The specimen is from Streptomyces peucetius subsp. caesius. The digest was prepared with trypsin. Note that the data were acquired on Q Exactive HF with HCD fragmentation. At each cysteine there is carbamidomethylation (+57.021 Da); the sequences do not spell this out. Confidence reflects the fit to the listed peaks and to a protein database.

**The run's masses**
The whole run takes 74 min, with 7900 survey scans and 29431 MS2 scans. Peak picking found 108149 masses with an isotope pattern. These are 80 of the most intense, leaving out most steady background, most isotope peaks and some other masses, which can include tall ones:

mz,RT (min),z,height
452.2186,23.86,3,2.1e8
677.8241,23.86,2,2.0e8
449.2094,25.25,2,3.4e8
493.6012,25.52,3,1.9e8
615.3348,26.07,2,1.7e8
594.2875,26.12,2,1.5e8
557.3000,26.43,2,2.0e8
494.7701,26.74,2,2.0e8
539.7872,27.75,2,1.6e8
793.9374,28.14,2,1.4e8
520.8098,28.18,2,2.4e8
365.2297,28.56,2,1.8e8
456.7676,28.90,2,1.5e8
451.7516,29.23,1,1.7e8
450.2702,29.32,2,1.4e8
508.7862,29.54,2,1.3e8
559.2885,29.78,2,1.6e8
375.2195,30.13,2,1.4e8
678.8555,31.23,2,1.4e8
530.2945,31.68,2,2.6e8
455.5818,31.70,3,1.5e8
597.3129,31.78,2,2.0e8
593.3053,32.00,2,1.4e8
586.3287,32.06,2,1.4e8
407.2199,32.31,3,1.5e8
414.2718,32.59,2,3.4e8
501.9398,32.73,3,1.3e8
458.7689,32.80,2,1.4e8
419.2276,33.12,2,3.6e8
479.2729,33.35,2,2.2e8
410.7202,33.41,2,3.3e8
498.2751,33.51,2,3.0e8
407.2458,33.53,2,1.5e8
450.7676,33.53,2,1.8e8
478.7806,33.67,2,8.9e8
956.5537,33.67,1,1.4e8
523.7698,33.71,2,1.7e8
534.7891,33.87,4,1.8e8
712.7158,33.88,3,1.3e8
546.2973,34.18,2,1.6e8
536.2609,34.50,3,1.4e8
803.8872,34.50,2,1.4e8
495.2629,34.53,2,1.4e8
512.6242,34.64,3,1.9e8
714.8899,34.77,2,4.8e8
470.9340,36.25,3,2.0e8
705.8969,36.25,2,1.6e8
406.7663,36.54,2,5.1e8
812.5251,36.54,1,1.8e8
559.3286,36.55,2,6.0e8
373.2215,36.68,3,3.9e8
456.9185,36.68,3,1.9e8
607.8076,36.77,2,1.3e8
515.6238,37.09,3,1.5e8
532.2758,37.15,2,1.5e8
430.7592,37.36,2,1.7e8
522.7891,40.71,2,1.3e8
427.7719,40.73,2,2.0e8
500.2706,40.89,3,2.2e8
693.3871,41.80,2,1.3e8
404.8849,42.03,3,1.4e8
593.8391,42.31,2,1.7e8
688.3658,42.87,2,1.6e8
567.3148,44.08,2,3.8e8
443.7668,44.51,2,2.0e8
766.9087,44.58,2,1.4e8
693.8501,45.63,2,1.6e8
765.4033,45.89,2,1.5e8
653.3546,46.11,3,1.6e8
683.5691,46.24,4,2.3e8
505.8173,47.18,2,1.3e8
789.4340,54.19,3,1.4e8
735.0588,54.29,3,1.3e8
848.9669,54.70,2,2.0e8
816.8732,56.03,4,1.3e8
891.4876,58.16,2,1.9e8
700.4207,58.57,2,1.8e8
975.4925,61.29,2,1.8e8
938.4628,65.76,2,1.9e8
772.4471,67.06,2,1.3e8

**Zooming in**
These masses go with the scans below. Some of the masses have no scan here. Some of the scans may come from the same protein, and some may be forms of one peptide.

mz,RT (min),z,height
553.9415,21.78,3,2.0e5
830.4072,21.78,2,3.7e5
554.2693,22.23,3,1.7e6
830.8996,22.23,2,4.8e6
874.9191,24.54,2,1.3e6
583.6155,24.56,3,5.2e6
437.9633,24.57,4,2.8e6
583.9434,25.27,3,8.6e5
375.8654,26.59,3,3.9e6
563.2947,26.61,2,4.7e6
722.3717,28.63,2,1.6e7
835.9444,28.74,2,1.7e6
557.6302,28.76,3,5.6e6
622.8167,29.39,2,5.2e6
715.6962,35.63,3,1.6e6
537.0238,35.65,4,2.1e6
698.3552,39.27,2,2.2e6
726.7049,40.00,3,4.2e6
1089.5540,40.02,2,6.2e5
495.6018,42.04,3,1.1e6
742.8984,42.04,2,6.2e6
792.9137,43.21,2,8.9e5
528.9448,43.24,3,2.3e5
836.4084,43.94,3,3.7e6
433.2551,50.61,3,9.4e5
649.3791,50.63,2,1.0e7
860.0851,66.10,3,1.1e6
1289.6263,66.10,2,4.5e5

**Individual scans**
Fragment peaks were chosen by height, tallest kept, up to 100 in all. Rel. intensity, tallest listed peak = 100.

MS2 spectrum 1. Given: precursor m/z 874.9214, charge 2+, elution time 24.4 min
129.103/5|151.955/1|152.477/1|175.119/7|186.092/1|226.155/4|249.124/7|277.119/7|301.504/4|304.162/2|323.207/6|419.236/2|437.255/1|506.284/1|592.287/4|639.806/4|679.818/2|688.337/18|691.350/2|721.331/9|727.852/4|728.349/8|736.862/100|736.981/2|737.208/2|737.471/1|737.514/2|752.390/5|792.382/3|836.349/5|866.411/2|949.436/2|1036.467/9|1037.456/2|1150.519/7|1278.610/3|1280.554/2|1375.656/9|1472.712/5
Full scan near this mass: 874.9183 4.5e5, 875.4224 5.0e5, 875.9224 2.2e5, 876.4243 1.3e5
Top candidate: FEPPKNSIDECKER
Posterior probability: 0.99
Alternatives: -
Source protein: DNA-directed RNA polymerase subunit beta (rpoB, A0ABY6IC83)
Explained peaks: {"y1": 175.119, "PK internal": 226.155, "a2": 249.124, "b2": 277.119, "y2": 304.162, "PPK internal": 323.207, "y4": 592.287, "y10++": 639.806, "y11-NH3++": 679.818, "y11++": 688.337, "y5": 721.331, "y12-H2O++": 727.852, "y12-NH3++": 728.349, "y12++": 736.862, "y13-H2O++": 792.382, "y6": 836.349, "parent-NH3++": 866.411, "y7": 949.436, "y8": 1036.467, "y9": 1150.519, "y10": 1278.610, "y11": 1375.656, "y12": 1472.712}

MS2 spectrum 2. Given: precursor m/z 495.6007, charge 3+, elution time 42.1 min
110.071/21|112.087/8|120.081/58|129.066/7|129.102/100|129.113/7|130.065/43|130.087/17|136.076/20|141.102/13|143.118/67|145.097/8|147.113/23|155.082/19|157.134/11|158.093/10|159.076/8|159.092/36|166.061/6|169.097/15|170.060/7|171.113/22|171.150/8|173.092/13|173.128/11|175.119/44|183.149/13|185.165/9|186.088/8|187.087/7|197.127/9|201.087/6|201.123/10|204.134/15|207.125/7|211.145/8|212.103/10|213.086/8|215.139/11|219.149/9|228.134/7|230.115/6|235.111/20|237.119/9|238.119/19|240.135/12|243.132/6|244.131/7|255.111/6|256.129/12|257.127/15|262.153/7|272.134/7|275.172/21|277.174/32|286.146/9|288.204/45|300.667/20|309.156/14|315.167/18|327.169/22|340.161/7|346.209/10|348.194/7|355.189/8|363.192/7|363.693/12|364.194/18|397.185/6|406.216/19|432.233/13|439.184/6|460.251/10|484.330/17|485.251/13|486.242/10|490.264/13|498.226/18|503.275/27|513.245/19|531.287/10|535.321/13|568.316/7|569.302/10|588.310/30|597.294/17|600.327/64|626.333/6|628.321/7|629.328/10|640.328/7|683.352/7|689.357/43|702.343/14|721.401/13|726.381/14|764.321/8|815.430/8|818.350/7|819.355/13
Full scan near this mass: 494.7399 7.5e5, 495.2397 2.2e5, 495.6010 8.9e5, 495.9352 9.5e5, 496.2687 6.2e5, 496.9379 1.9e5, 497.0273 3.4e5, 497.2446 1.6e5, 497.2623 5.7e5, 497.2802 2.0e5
Top candidate: VAPGTAWITGANAAGK
Posterior probability: 0.99
Alternatives: -
Explained peaks: {"y1-H2O": 129.102, "y1-NH3": 130.087, "a2": 143.118, "y1": 147.113, "W immonium": 159.092, "b2": 171.113, "y2": 204.134, "GTA-H2O internal": 212.103, "GTA internal": 230.115, "PGT-H2O internal": 238.119, "PGT internal": 256.129, "ANA internal": 257.127, "y3": 275.172, "y7-NH3++": 286.146, "APGT internal": 327.169, "y4": 346.209, "y5": 460.251, "PGTAW internal": 513.245, "y6": 531.287, "y7": 588.310, "PGTAWI internal": 626.333, "b7": 683.352, "y8": 689.357}

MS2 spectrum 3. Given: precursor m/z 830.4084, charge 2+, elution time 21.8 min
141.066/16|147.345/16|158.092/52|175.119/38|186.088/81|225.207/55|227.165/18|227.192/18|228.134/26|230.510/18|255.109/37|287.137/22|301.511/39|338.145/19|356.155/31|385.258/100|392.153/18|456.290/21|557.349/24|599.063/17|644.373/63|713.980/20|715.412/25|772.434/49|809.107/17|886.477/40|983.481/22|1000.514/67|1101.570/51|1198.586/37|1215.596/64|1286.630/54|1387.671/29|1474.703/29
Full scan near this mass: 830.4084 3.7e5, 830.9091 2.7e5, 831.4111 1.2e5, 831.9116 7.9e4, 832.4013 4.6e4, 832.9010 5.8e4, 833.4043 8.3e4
Top candidate: NASTANTNNGASTAPLR
Posterior probability: 0.99
Alternatives: -
Source protein: DNA-directed RNA polymerase subunit beta (rpoB, A0ABY6IC83)
Explained peaks: {"a2": 158.092, "y1": 175.119, "b2": 186.088, "b3-H2O": 255.109, "TAN internal": 287.137, "b4-H2O": 356.155, "y3": 385.258, "y4": 456.290, "y5": 557.349, "y6": 644.373, "y7": 715.412, "y8": 772.434, "y9": 886.477, "y10-NH3": 983.481, "y10": 1000.514, "y11": 1101.570, "y12-NH3": 1198.586, "y12": 1215.596, "y13": 1286.630, "y14": 1387.671, "y15": 1474.703}

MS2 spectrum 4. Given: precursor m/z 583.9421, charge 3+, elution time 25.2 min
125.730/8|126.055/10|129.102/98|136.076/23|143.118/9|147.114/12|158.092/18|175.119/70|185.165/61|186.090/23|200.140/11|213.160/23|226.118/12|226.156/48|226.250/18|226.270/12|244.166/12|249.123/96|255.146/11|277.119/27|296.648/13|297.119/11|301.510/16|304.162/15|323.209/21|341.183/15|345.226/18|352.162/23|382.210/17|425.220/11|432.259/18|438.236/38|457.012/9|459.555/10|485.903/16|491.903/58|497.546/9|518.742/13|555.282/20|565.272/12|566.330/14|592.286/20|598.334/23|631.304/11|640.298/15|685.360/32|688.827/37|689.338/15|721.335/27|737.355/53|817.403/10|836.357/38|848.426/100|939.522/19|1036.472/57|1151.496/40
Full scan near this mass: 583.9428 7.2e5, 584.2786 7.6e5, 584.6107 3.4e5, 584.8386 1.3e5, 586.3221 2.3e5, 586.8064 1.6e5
Relative to scan 1, this peptide measures about 0.98 Da heavier. Shared peaks include scan 1's b2, y1, y2, y4, y5, y6 and y8. Shifted by that mass, divided by the ion's charge: that scan's y9 to 1151.496, y10++ to 640.298, y11++ to 688.827, y12++ to 737.355.
Top candidate: FEPPKN[+0.9840]SIDECKER
Posterior probability: 0.99
Alternatives: -
Source protein: DNA-directed RNA polymerase subunit beta (rpoB, A0ABY6IC83)
Explained peaks: {"y1-NH3": 158.092, "y1": 175.119, "PK internal": 226.156, "a2": 249.123, "b2": 277.119, "y4++": 296.648, "y2": 304.162, "PPK internal": 323.209, "PKN[+0.9840] internal": 341.183, "y5-H2O++": 352.162, "y3": 432.259, "PPKN[+0.9840] internal": 438.236, "y11+++": 459.555, "y12+++": 491.903, "y8++": 518.742, "y4": 592.286, "y10-H2O++": 631.304, "y10++": 640.298, "y11++": 688.827, "y5": 721.335, "y12++": 737.355, "y6": 836.357, "y8": 1036.472, "y9": 1151.496}

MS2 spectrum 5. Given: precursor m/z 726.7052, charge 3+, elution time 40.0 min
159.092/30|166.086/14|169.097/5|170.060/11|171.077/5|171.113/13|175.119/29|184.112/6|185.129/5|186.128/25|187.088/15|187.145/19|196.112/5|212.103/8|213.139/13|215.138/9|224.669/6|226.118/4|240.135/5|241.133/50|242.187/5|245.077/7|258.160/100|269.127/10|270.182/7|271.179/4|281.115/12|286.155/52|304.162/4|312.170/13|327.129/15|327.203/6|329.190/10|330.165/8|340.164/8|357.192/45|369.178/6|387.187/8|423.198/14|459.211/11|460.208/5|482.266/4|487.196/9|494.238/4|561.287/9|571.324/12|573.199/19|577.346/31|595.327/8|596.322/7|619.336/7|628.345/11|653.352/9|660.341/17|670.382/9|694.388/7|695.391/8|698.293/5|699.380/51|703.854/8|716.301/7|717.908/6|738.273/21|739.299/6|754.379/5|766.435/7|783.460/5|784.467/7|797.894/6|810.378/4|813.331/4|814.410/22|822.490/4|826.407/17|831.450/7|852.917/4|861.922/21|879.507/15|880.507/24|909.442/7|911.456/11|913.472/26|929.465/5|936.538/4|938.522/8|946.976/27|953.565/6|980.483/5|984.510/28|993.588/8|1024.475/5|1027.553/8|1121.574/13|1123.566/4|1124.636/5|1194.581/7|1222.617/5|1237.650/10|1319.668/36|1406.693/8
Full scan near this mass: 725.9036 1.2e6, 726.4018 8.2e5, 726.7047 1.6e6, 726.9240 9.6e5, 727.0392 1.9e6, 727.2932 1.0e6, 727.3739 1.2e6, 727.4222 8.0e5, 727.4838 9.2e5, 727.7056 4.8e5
Top candidate: WVAVAGSTSPTHAVDAGPGLER
Posterior probability: 0.99
Alternatives: -
Explained peaks: {"W immonium": 159.092, "VA internal": 171.113, "y1": 175.119, "GPG internal": 212.103, "AGP internal": 226.118, "a2": 258.160, "VAV internal": 270.182, "b2": 286.155, "y2": 304.162, "b3": 357.192, "TSPT internal": 387.187, "SPTH internal": 423.198, "y11++": 561.287, "y5": 571.324, "y6": 628.345, "y13++": 660.341, "y7": 699.380, "y14++": 703.854, "y15++": 754.379, "y16++": 797.894, "y8": 814.410, "y17++": 826.407, "b18++": 852.917, "y18++": 861.922, "y19++": 911.456, "y9": 913.472, "y20++": 946.976, "y10": 984.510, "y11": 1121.574, "b12": 1194.581, "y12": 1222.617, "y13": 1319.668, "y14": 1406.693}
Apparently also in the isolation window: TLDEIGKVYGVTR (2+, m/z 725.90): b2 215.138, b3 330.165, b4 459.211, y6 694.388, y8 879.507

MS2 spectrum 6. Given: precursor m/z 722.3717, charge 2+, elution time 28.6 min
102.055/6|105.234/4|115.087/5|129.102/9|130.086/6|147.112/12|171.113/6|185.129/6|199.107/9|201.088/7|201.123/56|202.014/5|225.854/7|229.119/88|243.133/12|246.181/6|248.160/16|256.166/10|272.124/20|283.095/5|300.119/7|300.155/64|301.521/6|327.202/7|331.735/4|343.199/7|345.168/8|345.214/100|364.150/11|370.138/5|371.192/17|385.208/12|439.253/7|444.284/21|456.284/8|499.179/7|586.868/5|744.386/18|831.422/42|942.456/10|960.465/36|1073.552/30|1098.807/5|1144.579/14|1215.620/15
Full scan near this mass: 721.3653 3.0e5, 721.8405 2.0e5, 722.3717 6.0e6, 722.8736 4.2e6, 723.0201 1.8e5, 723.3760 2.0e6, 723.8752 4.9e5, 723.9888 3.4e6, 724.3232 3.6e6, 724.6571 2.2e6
Top candidate: VEAALESGQDVPTK
Posterior probability: 0.99
Alternatives: -
Source protein: DNA-directed RNA polymerase subunit beta (rpoB, A0ABY6IC83)
Explained peaks: {"E immonium": 102.055, "y1-H2O": 129.102, "y1-NH3": 130.086, "y1": 147.112, "PT-CO internal": 171.113, "AL internal": 185.129, "PT internal": 199.107, "EA internal": 201.088, "a2": 201.123, "b2": 229.119, "LE internal": 243.133, "y2": 248.160, "AAL internal": 256.166, "EAA internal": 272.124, "b3": 300.155, "y3-H2O": 327.202, "a4": 343.199, "y3": 345.214, "b4": 371.192, "EAAL internal": 385.208, "y4": 444.284, "y7": 744.386, "y8": 831.422, "y9-H2O": 942.456, "y9": 960.465, "y10": 1073.552, "y11": 1144.579, "y12": 1215.620}

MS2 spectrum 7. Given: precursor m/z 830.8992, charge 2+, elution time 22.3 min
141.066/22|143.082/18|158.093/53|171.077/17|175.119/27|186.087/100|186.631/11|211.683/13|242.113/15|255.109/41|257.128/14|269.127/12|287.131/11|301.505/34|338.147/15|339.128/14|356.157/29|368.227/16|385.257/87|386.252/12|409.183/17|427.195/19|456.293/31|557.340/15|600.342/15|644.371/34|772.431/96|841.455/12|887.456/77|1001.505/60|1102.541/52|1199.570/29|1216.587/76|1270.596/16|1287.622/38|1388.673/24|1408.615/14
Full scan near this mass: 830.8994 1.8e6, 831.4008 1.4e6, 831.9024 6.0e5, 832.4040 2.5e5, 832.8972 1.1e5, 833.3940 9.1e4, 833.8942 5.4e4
Compared with scan 3, the neutral mass is about 0.98 Da heavier. Recurring here: scan 3's b2, y1, y3, y4, y5, y6 and y8. Moved by the same mass: that scan's y9 to 887.456, y10 to 1001.505, y11 to 1102.541, y12 to 1216.587, y13 to 1287.622.
Top candidate: NASTANTNN[+0.9840]GASTAPLR
Posterior probability: 0.99
Alternatives: -
Source protein: DNA-directed RNA polymerase subunit beta (rpoB, A0ABY6IC83)
Explained peaks: {"a2": 158.093, "y1": 175.119, "b2": 186.087, "b3-H2O": 255.109, "b4-H2O": 356.157, "y3-NH3": 368.227, "y3": 385.257, "b5-H2O": 427.195, "y4": 456.293, "y5": 557.340, "y6": 644.371, "y8": 772.431, "y9": 887.456, "y10": 1001.505, "y11": 1102.541, "y12-NH3": 1199.570, "y12": 1216.587, "y13-NH3": 1270.596, "y13": 1287.622, "y14": 1388.673}

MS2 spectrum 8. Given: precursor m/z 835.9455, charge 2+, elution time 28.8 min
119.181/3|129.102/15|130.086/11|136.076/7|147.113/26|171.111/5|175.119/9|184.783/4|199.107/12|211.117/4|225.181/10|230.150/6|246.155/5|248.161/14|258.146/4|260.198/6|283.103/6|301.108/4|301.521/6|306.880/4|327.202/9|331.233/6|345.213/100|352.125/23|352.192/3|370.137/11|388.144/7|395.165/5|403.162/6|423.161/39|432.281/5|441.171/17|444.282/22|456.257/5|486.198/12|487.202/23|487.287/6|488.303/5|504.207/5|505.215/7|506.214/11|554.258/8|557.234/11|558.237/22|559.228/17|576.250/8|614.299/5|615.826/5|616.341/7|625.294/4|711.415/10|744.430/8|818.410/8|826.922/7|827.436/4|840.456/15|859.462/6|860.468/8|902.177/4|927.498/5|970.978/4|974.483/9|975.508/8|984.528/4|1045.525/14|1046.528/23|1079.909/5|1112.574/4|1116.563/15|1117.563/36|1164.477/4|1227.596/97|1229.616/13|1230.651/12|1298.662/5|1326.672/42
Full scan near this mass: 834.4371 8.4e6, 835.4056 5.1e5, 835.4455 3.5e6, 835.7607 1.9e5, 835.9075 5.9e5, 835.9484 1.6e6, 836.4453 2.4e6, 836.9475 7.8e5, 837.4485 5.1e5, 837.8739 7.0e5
Against scan 6, the neutral mass is about 227.15 Da heavier. Recurring here: scan 6's y1, y2, y3 and y4. Moved by the same mass: that scan's b2 to 456.257 (b4 here).
Top candidate: ARVEAALESGQDVPTK
Posterior probability: 0.90
Alternatives: -
Source protein: DNA-directed RNA polymerase subunit beta (rpoB, A0ABY6IC83)
Explained peaks: {"y1-H2O": 129.102, "y1-NH3": 130.086, "y1": 147.113, "PT-CO internal": 171.111, "PT internal": 199.107, "b2-NH3": 211.117, "y2-H2O": 230.150, "y2": 248.161, "y3-H2O": 327.202, "y3": 345.213, "SGQD internal": 388.144, "y4": 444.282, "b4": 456.257, "b12++": 614.299, "b7": 711.415, "parent-NH3++": 827.436, "b8": 840.456, "b9": 927.498, "b11": 1112.574, "b12": 1227.596, "b13": 1326.672}

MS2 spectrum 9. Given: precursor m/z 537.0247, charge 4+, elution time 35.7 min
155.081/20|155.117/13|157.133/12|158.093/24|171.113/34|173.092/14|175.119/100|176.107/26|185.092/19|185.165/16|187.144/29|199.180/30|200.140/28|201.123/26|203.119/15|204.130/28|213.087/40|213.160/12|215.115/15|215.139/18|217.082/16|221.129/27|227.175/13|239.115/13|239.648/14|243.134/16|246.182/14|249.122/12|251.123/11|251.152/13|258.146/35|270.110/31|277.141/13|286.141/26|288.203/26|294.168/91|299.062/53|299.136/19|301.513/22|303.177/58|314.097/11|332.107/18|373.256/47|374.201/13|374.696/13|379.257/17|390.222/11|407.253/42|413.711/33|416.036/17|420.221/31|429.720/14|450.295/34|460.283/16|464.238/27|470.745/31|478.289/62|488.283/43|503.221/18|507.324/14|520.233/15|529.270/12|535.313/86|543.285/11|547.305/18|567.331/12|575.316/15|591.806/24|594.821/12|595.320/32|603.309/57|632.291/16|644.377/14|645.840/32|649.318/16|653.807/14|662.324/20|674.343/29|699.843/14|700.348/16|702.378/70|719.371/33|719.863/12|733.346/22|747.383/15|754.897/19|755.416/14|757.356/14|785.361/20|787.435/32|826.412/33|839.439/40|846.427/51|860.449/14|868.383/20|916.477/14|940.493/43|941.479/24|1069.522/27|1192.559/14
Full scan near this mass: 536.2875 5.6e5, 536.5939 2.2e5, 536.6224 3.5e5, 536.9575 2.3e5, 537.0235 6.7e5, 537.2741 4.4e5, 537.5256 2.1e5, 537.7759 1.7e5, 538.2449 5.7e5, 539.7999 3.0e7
Top candidate: RHLAGPDTDLETHVDDVVR
Posterior probability: 0.99
Alternatives: -
Explained peaks: {"y1-NH3": 158.093, "y1": 175.119, "b3++": 204.130, "b4++": 239.648, "GPD internal": 270.110, "b2-NH3": 277.141, "b2": 294.168, "DTD-H2O internal": 314.097, "DTD internal": 332.107, "y3": 373.256, "b7++": 374.201, "a3": 379.257, "b3-NH3": 390.222, "b3": 407.253, "y7++": 420.221, "a4": 450.295, "b4-H2O": 460.283, "y8++": 470.745, "b4": 478.289, "y4": 488.283, "b5": 535.313, "y10++": 591.806, "y5": 603.309, "y11++": 649.318, "y12++": 699.843, "y12++ isotope": 700.348, "y6": 702.378, "b7": 747.383, "y13++": 757.356, "y7": 839.439, "y8": 940.493, "y9": 1069.522}

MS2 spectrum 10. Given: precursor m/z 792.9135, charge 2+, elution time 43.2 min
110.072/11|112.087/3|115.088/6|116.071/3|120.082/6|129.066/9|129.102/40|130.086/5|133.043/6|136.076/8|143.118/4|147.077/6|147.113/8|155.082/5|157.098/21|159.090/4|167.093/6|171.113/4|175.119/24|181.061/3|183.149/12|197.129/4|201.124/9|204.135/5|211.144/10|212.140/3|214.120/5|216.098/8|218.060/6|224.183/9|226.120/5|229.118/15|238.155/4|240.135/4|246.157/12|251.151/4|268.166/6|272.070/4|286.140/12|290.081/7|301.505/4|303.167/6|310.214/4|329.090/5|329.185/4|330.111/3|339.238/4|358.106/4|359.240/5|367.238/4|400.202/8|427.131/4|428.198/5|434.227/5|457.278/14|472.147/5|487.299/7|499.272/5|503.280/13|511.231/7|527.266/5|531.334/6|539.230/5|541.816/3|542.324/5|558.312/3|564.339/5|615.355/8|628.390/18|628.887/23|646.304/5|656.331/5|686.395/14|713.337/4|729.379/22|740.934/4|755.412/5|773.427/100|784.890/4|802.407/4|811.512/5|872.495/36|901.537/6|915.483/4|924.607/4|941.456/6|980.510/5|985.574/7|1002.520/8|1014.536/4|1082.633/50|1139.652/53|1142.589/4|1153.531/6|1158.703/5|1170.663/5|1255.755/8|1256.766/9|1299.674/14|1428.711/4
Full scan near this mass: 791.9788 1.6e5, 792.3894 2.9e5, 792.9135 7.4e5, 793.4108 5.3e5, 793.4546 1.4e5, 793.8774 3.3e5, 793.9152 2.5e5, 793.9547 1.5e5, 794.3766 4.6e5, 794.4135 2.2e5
Top candidate: GVECGPLVSAQQLAR
Posterior probability: 0.99
Alternatives: -
Explained peaks: {"R-NH3 immonium": 112.087, "a2": 129.102, "C(cam) immonium": 133.043, "GP internal": 155.082, "b2": 157.098, "y1": 175.119, "PL-CO internal": 183.149, "VE-CO internal": 201.124, "PL internal": 211.144, "CG internal": 218.060, "VE internal": 229.118, "y2": 246.157, "GPL internal": 268.166, "EC-H2O internal": 272.070, "b3": 286.140, "EC internal": 290.081, "PLV internal": 310.214, "y3": 359.240, "CGPL internal": 428.198, "y4": 487.299, "y10++": 541.816, "y5": 615.355, "y6": 686.395, "b7": 713.337, "y7-H2O": 755.412, "y7": 773.427, "y8": 872.495, "y9": 985.574, "y10": 1082.633, "y11": 1139.652, "y12": 1299.674}

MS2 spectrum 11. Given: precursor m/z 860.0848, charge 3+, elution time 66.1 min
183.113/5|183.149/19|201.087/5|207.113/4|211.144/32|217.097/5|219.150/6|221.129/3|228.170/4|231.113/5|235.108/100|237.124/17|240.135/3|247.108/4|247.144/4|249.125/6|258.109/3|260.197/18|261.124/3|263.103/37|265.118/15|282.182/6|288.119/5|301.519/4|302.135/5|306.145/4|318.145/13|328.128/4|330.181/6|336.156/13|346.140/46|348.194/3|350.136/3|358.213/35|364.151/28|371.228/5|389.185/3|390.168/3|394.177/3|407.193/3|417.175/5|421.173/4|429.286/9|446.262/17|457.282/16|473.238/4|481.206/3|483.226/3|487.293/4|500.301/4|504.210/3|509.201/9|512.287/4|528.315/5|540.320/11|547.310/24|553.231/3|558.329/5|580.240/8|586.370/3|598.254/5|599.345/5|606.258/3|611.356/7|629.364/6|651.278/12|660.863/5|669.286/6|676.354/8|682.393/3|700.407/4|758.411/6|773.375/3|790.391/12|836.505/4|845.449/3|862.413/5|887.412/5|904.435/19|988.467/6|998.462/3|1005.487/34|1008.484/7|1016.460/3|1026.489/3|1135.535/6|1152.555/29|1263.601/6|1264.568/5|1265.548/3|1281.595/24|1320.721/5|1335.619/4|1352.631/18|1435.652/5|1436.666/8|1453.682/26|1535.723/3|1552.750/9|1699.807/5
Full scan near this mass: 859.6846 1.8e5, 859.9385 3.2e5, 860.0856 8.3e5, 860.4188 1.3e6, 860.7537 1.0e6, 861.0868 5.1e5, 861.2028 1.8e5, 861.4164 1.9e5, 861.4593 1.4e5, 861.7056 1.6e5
Top candidate: DFTYAAPLFVTAEFTNNETGEIK
Posterior probability: 0.99
Alternatives: -
Source protein: DNA-directed RNA polymerase subunit beta (rpoB, A0ABY6IC83)
Explained peaks: {"PL-CO internal": 183.149, "AE internal": 201.087, "PL internal": 211.144, "FV-CO internal": 219.150, "FT-CO internal": 221.129, "FT-H2O internal": 231.113, "a2": 235.108, "TY-CO internal": 237.124, "AAP internal": 240.135, "TY-H2O internal": 247.108, "FV internal": 247.144, "FT internal": 249.125, "y2": 260.197, "b2": 263.103, "TY internal": 265.118, "APL internal": 282.182, "ETG internal": 288.119, "TAE internal": 302.135, "YAA internal": 306.145, "FVT-H2O internal": 330.181, "a3": 336.156, "b3-H2O": 346.140, "FVT internal": 348.194, "PLF internal": 358.213, "b3": 364.151, "y3-H2O": 371.228, "TYAA internal": 407.193, "y4": 446.262, "PLFV internal": 457.282, "FTYA internal": 483.226, "b4-H2O": 509.201, "y5": 547.310, "PLFVT internal": 558.329, "b5-H2O": 580.240, "b5": 598.254, "PLFVTA internal": 629.364, "b6-H2O": 651.278, "b6": 669.286, "y6": 676.354, "y7-NH3": 773.375, "y7": 790.391, "y8-NH3": 887.412, "y8": 904.435, "y9-NH3": 988.467, "y9": 1005.487, "b9-H2O": 1008.484, "b9": 1026.489, "y10-NH3": 1135.535, "y10": 1152.555, "y11-H2O": 1263.601, "y11-NH3": 1264.568, "y11": 1281.595, "y12-NH3": 1335.619, "y12": 1352.631, "y13-NH3": 1436.666, "y13": 1453.682, "y14-NH3": 1535.723, "y14": 1552.750, "y15": 1699.807}

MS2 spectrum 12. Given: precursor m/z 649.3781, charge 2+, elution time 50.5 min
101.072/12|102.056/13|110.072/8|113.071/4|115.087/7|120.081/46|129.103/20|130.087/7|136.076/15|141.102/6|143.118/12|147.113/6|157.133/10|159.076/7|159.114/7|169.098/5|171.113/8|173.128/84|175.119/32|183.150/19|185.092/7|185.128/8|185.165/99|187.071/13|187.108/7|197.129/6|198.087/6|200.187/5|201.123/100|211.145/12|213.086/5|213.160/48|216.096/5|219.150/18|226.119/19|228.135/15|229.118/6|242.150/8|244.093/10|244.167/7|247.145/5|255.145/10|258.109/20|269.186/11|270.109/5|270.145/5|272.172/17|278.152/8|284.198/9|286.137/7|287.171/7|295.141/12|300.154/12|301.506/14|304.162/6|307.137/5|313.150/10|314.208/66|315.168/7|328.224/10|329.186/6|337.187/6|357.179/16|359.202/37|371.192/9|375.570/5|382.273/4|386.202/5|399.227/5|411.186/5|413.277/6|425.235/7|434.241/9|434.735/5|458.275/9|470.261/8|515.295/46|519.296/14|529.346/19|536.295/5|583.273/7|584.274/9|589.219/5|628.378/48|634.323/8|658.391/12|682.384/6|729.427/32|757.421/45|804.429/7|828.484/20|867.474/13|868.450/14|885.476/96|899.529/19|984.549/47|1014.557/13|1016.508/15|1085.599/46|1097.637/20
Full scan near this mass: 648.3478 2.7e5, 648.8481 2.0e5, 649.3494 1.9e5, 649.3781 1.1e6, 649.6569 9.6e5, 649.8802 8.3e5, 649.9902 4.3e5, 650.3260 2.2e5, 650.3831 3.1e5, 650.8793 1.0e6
Top candidate: SLLVQELGVSPR
Posterior probability: 0.99
Alternatives: -
Explained peaks: {"Q immonium": 101.072, "E immonium": 102.056, "LG-CO internal": 143.118, "VS-CO internal": 159.114, "VS-H2O internal": 169.098, "LG internal": 171.113, "a2": 173.128, "y1": 175.119, "SP internal": 185.092, "LV-CO internal": 185.165, "VS internal": 187.108, "b2": 201.123, "LV internal": 213.160, "VQ internal": 228.135, "y2-NH3": 255.145, "QE internal": 258.109, "y2": 272.172, "ELG internal": 300.154, "b3": 314.208, "VQE internal": 357.179, "y3": 359.202, "QEL internal": 371.192, "ELGV internal": 399.227, "b4": 413.277, "y8-H2O++": 434.241, "y8-NH3++": 434.735, "y4": 458.275, "LVQE internal": 470.261, "y5": 515.295, "y6": 628.378, "y7": 757.421, "y8-H2O": 867.474, "y8-NH3": 868.450, "y8": 885.476, "y9": 984.549, "y10": 1097.637}

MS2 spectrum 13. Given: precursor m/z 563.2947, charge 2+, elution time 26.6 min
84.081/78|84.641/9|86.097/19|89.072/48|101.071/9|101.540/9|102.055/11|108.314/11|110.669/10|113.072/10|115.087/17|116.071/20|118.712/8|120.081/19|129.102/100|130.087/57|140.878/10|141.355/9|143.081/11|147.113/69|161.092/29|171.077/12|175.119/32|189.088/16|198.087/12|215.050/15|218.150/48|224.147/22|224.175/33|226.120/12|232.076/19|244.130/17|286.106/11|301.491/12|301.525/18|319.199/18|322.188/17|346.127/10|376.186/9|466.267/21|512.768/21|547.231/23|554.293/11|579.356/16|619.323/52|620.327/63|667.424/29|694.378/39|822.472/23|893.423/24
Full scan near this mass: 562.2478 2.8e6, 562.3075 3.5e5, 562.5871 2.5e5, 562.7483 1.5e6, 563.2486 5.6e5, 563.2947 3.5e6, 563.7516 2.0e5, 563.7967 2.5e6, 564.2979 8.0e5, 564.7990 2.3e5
Top candidate: TSDKDIFTAK
Posterior probability: 0.99
Alternatives: -
Source protein: DNA-directed RNA polymerase subunit beta (rpoB, A0ABY6IC83)
Explained peaks: {"K-NH3 immonium": 84.081, "L/I immonium": 86.097, "F immonium": 120.081, "y1-H2O": 129.102, "y1-NH3": 130.087, "y1": 147.113, "a2": 161.092, "b2-H2O": 171.077, "b2": 189.088, "y2": 218.150, "b3-H2O": 286.106, "y3": 319.199, "DIF internal": 376.186, "y4": 466.267, "y9++": 512.768, "b5": 547.231, "parent-H2O++": 554.293, "y5": 579.356, "y6": 694.378, "y7": 822.472}

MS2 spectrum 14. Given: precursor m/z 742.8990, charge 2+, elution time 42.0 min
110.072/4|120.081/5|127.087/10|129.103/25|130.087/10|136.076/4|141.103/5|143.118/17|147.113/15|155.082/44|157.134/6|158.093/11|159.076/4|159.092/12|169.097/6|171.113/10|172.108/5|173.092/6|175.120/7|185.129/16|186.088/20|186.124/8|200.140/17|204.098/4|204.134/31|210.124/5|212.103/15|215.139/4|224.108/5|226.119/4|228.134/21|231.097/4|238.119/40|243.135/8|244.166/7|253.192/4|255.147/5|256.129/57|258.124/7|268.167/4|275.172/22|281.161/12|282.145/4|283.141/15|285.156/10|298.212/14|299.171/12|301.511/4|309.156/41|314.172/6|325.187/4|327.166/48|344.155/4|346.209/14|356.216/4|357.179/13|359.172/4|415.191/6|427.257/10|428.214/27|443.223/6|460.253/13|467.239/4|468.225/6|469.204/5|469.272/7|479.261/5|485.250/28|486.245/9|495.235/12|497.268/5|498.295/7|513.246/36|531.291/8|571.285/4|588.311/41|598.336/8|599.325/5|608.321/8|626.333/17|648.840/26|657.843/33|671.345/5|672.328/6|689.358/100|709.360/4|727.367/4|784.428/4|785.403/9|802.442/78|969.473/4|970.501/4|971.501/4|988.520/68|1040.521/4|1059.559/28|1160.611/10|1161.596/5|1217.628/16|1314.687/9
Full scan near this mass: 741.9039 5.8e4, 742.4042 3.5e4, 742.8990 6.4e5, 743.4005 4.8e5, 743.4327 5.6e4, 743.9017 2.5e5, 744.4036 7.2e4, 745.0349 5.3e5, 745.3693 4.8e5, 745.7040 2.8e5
The same neutral mass as scan 2, at another charge and at about the same time. The peaks in common include that scan's y1, y2, y3, y4, y5, y6, y7 and y8.
Top candidate: VAPGTAWITGANAAGK
Posterior probability: 0.99
Alternatives: -
Explained peaks: {"PG-CO internal": 127.087, "y1-H2O": 129.103, "y1-NH3": 130.087, "AP-CO internal": 141.103, "a2": 143.118, "y1": 147.113, "PG internal": 155.082, "AN-CO internal": 158.093, "GT internal": 159.076, "W immonium": 159.092, "AP internal": 169.097, "b2": 171.113, "TA internal": 173.092, "AN internal": 186.088, "y2-H2O": 186.124, "y2": 204.134, "IT internal": 215.139, "APG internal": 226.119, "PGT-H2O internal": 238.119, "PGT internal": 256.129, "AW internal": 258.124, "b3": 268.167, "y3": 275.172, "b4": 325.187, "APGT internal": 327.166, "TGAN internal": 344.155, "y4": 346.209, "TAW internal": 359.172, "y5-NH3": 443.223, "y5": 460.253, "b6-H2O": 479.261, "b6": 497.268, "PGTAW internal": 513.246, "y6": 531.291, "y7-NH3": 571.285, "y7": 588.311, "PGTAWI internal": 626.333, "y14-H2O++": 648.840, "y14++": 657.843, "y8-H2O": 671.345, "y8-NH3": 672.328, "y8": 689.358, "y9-H2O": 784.428, "y9": 802.442, "y10-NH3": 971.501, "y10": 988.520, "y11": 1059.559, "y12": 1160.611, "y13": 1217.628, "y14": 1314.687}

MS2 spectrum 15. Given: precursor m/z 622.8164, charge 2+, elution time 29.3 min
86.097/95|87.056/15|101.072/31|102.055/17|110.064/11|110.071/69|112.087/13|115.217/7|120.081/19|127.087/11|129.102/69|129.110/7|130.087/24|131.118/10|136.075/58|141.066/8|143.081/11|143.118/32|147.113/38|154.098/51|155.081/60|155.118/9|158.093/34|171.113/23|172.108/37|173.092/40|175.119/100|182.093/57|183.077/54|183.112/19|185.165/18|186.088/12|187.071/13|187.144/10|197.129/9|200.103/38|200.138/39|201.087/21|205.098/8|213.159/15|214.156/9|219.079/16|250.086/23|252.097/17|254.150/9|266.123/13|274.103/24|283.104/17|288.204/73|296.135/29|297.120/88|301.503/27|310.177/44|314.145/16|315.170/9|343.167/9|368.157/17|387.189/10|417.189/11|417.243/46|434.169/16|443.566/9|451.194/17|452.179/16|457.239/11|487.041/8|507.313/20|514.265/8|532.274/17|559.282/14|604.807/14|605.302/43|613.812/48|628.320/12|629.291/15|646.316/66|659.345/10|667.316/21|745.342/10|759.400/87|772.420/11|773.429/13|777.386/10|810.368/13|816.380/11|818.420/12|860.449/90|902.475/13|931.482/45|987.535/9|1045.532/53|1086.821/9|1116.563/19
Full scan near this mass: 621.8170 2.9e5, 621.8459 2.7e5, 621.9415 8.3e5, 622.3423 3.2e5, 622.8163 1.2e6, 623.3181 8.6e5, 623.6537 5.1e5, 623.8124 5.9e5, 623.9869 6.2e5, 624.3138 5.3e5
Top candidate: QANATLNDELR
Posterior probability: 0.99
Alternatives: -
Source protein: a variant or close relative of DNA-directed RNA polymerase subunit beta (rpoB, A0ABY6IC83)
Explained peaks: {"L/I immonium": 86.097, "N immonium": 87.056, "a1": 101.072, "E immonium": 102.055, "R-NH3 immonium": 112.087, "AT-H2O internal": 155.081, "y1-NH3": 158.093, "a2": 172.108, "AT internal": 173.092, "y1": 175.119, "b2-H2O": 182.093, "b2-NH3": 183.077, "AN internal": 186.088, "b2": 200.103, "y2": 288.204, "b3-H2O": 296.135, "b3-NH3": 297.120, "b3": 314.145, "b4-NH3": 368.157, "y3": 417.243, "y8-H2O++": 457.239, "y4-H2O": 514.265, "y4": 532.274, "parent-H2O++": 613.812, "y5-NH3": 629.291, "y5": 646.316, "y6": 759.400, "b8-H2O": 810.368, "y7": 860.449, "y8": 931.482, "y9": 1045.532, "y10": 1116.563}

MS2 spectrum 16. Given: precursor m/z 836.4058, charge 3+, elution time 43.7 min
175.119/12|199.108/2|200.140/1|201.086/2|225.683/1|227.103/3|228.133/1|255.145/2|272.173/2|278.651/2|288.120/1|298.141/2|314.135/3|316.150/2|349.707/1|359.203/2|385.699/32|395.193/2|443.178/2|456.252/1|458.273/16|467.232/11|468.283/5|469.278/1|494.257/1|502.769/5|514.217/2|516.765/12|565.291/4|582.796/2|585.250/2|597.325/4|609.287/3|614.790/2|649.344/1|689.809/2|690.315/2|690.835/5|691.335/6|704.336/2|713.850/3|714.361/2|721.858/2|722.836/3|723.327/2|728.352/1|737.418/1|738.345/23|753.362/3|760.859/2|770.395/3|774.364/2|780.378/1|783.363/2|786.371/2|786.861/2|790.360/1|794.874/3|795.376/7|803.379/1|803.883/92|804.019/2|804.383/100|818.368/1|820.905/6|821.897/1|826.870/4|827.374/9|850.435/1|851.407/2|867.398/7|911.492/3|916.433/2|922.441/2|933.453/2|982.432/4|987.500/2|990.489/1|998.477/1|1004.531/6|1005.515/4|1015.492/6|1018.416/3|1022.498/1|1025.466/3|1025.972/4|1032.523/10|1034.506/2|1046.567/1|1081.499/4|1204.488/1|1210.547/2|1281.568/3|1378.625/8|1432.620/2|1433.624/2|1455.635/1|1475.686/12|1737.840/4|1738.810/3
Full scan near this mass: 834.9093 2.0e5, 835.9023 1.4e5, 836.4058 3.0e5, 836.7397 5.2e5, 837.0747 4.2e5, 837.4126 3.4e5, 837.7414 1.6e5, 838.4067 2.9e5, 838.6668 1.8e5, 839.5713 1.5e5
Top candidate: RRGGEVDYVPPAEVDYMDVSPR
Posterior probability: 0.99
Alternatives: -
Source protein: a variant or close relative of DNA-directed RNA polymerase subunit beta (rpoB, A0ABY6IC83)
Explained peaks: {"y1": 175.119, "y2-NH3": 255.145, "y2": 272.173, "b5++": 278.651, "PAE internal": 298.141, "y3": 359.203, "b7++": 385.699, "PPAE internal": 395.193, "y4": 458.273, "b8++": 467.232, "b9++": 516.765, "b10++": 565.291, "PPAEVD internal": 609.287, "b12++": 649.344, "y12++": 689.809, "y12++ isotope": 690.315, "y6": 704.336, "b13++": 713.850, "y13++": 738.345, "b7-NH3": 753.362, "b7": 770.395, "b15++": 820.905, "y7": 867.398, "b8-NH3": 916.433, "b8": 933.453, "y8": 982.432, "a9": 1004.531, "b9-NH3": 1015.492, "b18++": 1025.466, "b18++ isotope": 1025.972, "b9": 1032.523, "y9": 1081.499, "y10": 1210.547, "y11": 1281.568, "y12": 1378.625, "y13": 1475.686, "y15": 1737.840}

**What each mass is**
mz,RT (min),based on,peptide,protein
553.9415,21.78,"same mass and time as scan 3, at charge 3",NASTANTNNGASTAPLR,rpoB
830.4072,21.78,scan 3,NASTANTNNGASTAPLR,rpoB
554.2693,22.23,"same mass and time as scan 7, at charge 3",NASTANTNN[+0.9840]GASTAPLR,rpoB
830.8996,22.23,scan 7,NASTANTNN[+0.9840]GASTAPLR,rpoB
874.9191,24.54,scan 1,FEPPKNSIDECKER,rpoB
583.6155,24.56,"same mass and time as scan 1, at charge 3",FEPPKNSIDECKER,rpoB
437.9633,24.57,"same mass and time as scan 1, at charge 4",FEPPKNSIDECKER,rpoB
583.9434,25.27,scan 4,FEPPKN[+0.9840]SIDECKER,rpoB
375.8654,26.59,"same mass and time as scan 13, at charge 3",TSDKDIFTAK,rpoB
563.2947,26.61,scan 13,TSDKDIFTAK,rpoB
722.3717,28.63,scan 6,VEAALESGQDVPTK,rpoB
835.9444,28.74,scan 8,ARVEAALESGQDVPTK,rpoB
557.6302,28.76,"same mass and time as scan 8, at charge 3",ARVEAALESGQDVPTK,rpoB
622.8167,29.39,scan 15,QANATLNDELR,a variant or close relative of rpoB
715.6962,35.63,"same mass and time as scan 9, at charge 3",RHLAGPDTDLETHVDDVVR,-
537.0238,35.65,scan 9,RHLAGPDTDLETHVDDVVR,-
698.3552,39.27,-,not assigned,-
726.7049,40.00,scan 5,WVAVAGSTSPTHAVDAGPGLER,-
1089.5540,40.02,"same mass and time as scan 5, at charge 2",WVAVAGSTSPTHAVDAGPGLER,-
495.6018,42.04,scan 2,VAPGTAWITGANAAGK,-
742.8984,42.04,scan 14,VAPGTAWITGANAAGK,-
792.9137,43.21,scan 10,GVECGPLVSAQQLAR,-
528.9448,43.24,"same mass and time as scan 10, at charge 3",GVECGPLVSAQQLAR,-
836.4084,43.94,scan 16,RRGGEVDYVPPAEVDYMDVSPR,a variant or close relative of rpoB
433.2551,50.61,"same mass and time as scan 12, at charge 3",SLLVQELGVSPR,-
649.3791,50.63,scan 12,SLLVQELGVSPR,-
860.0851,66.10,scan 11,DFTYAAPLFVTAEFTNNETGEIK,rpoB
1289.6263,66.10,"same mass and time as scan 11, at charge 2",DFTYAAPLFVTAEFTNNETGEIK,rpoB

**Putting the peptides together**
- Scans 1, 3, 4, 6, 7, 8, 11, 13, 15 and 16: 8 peptides of DNA-directed RNA polymerase subunit beta (rpoB, A0ABY6IC83) or of its close relatives.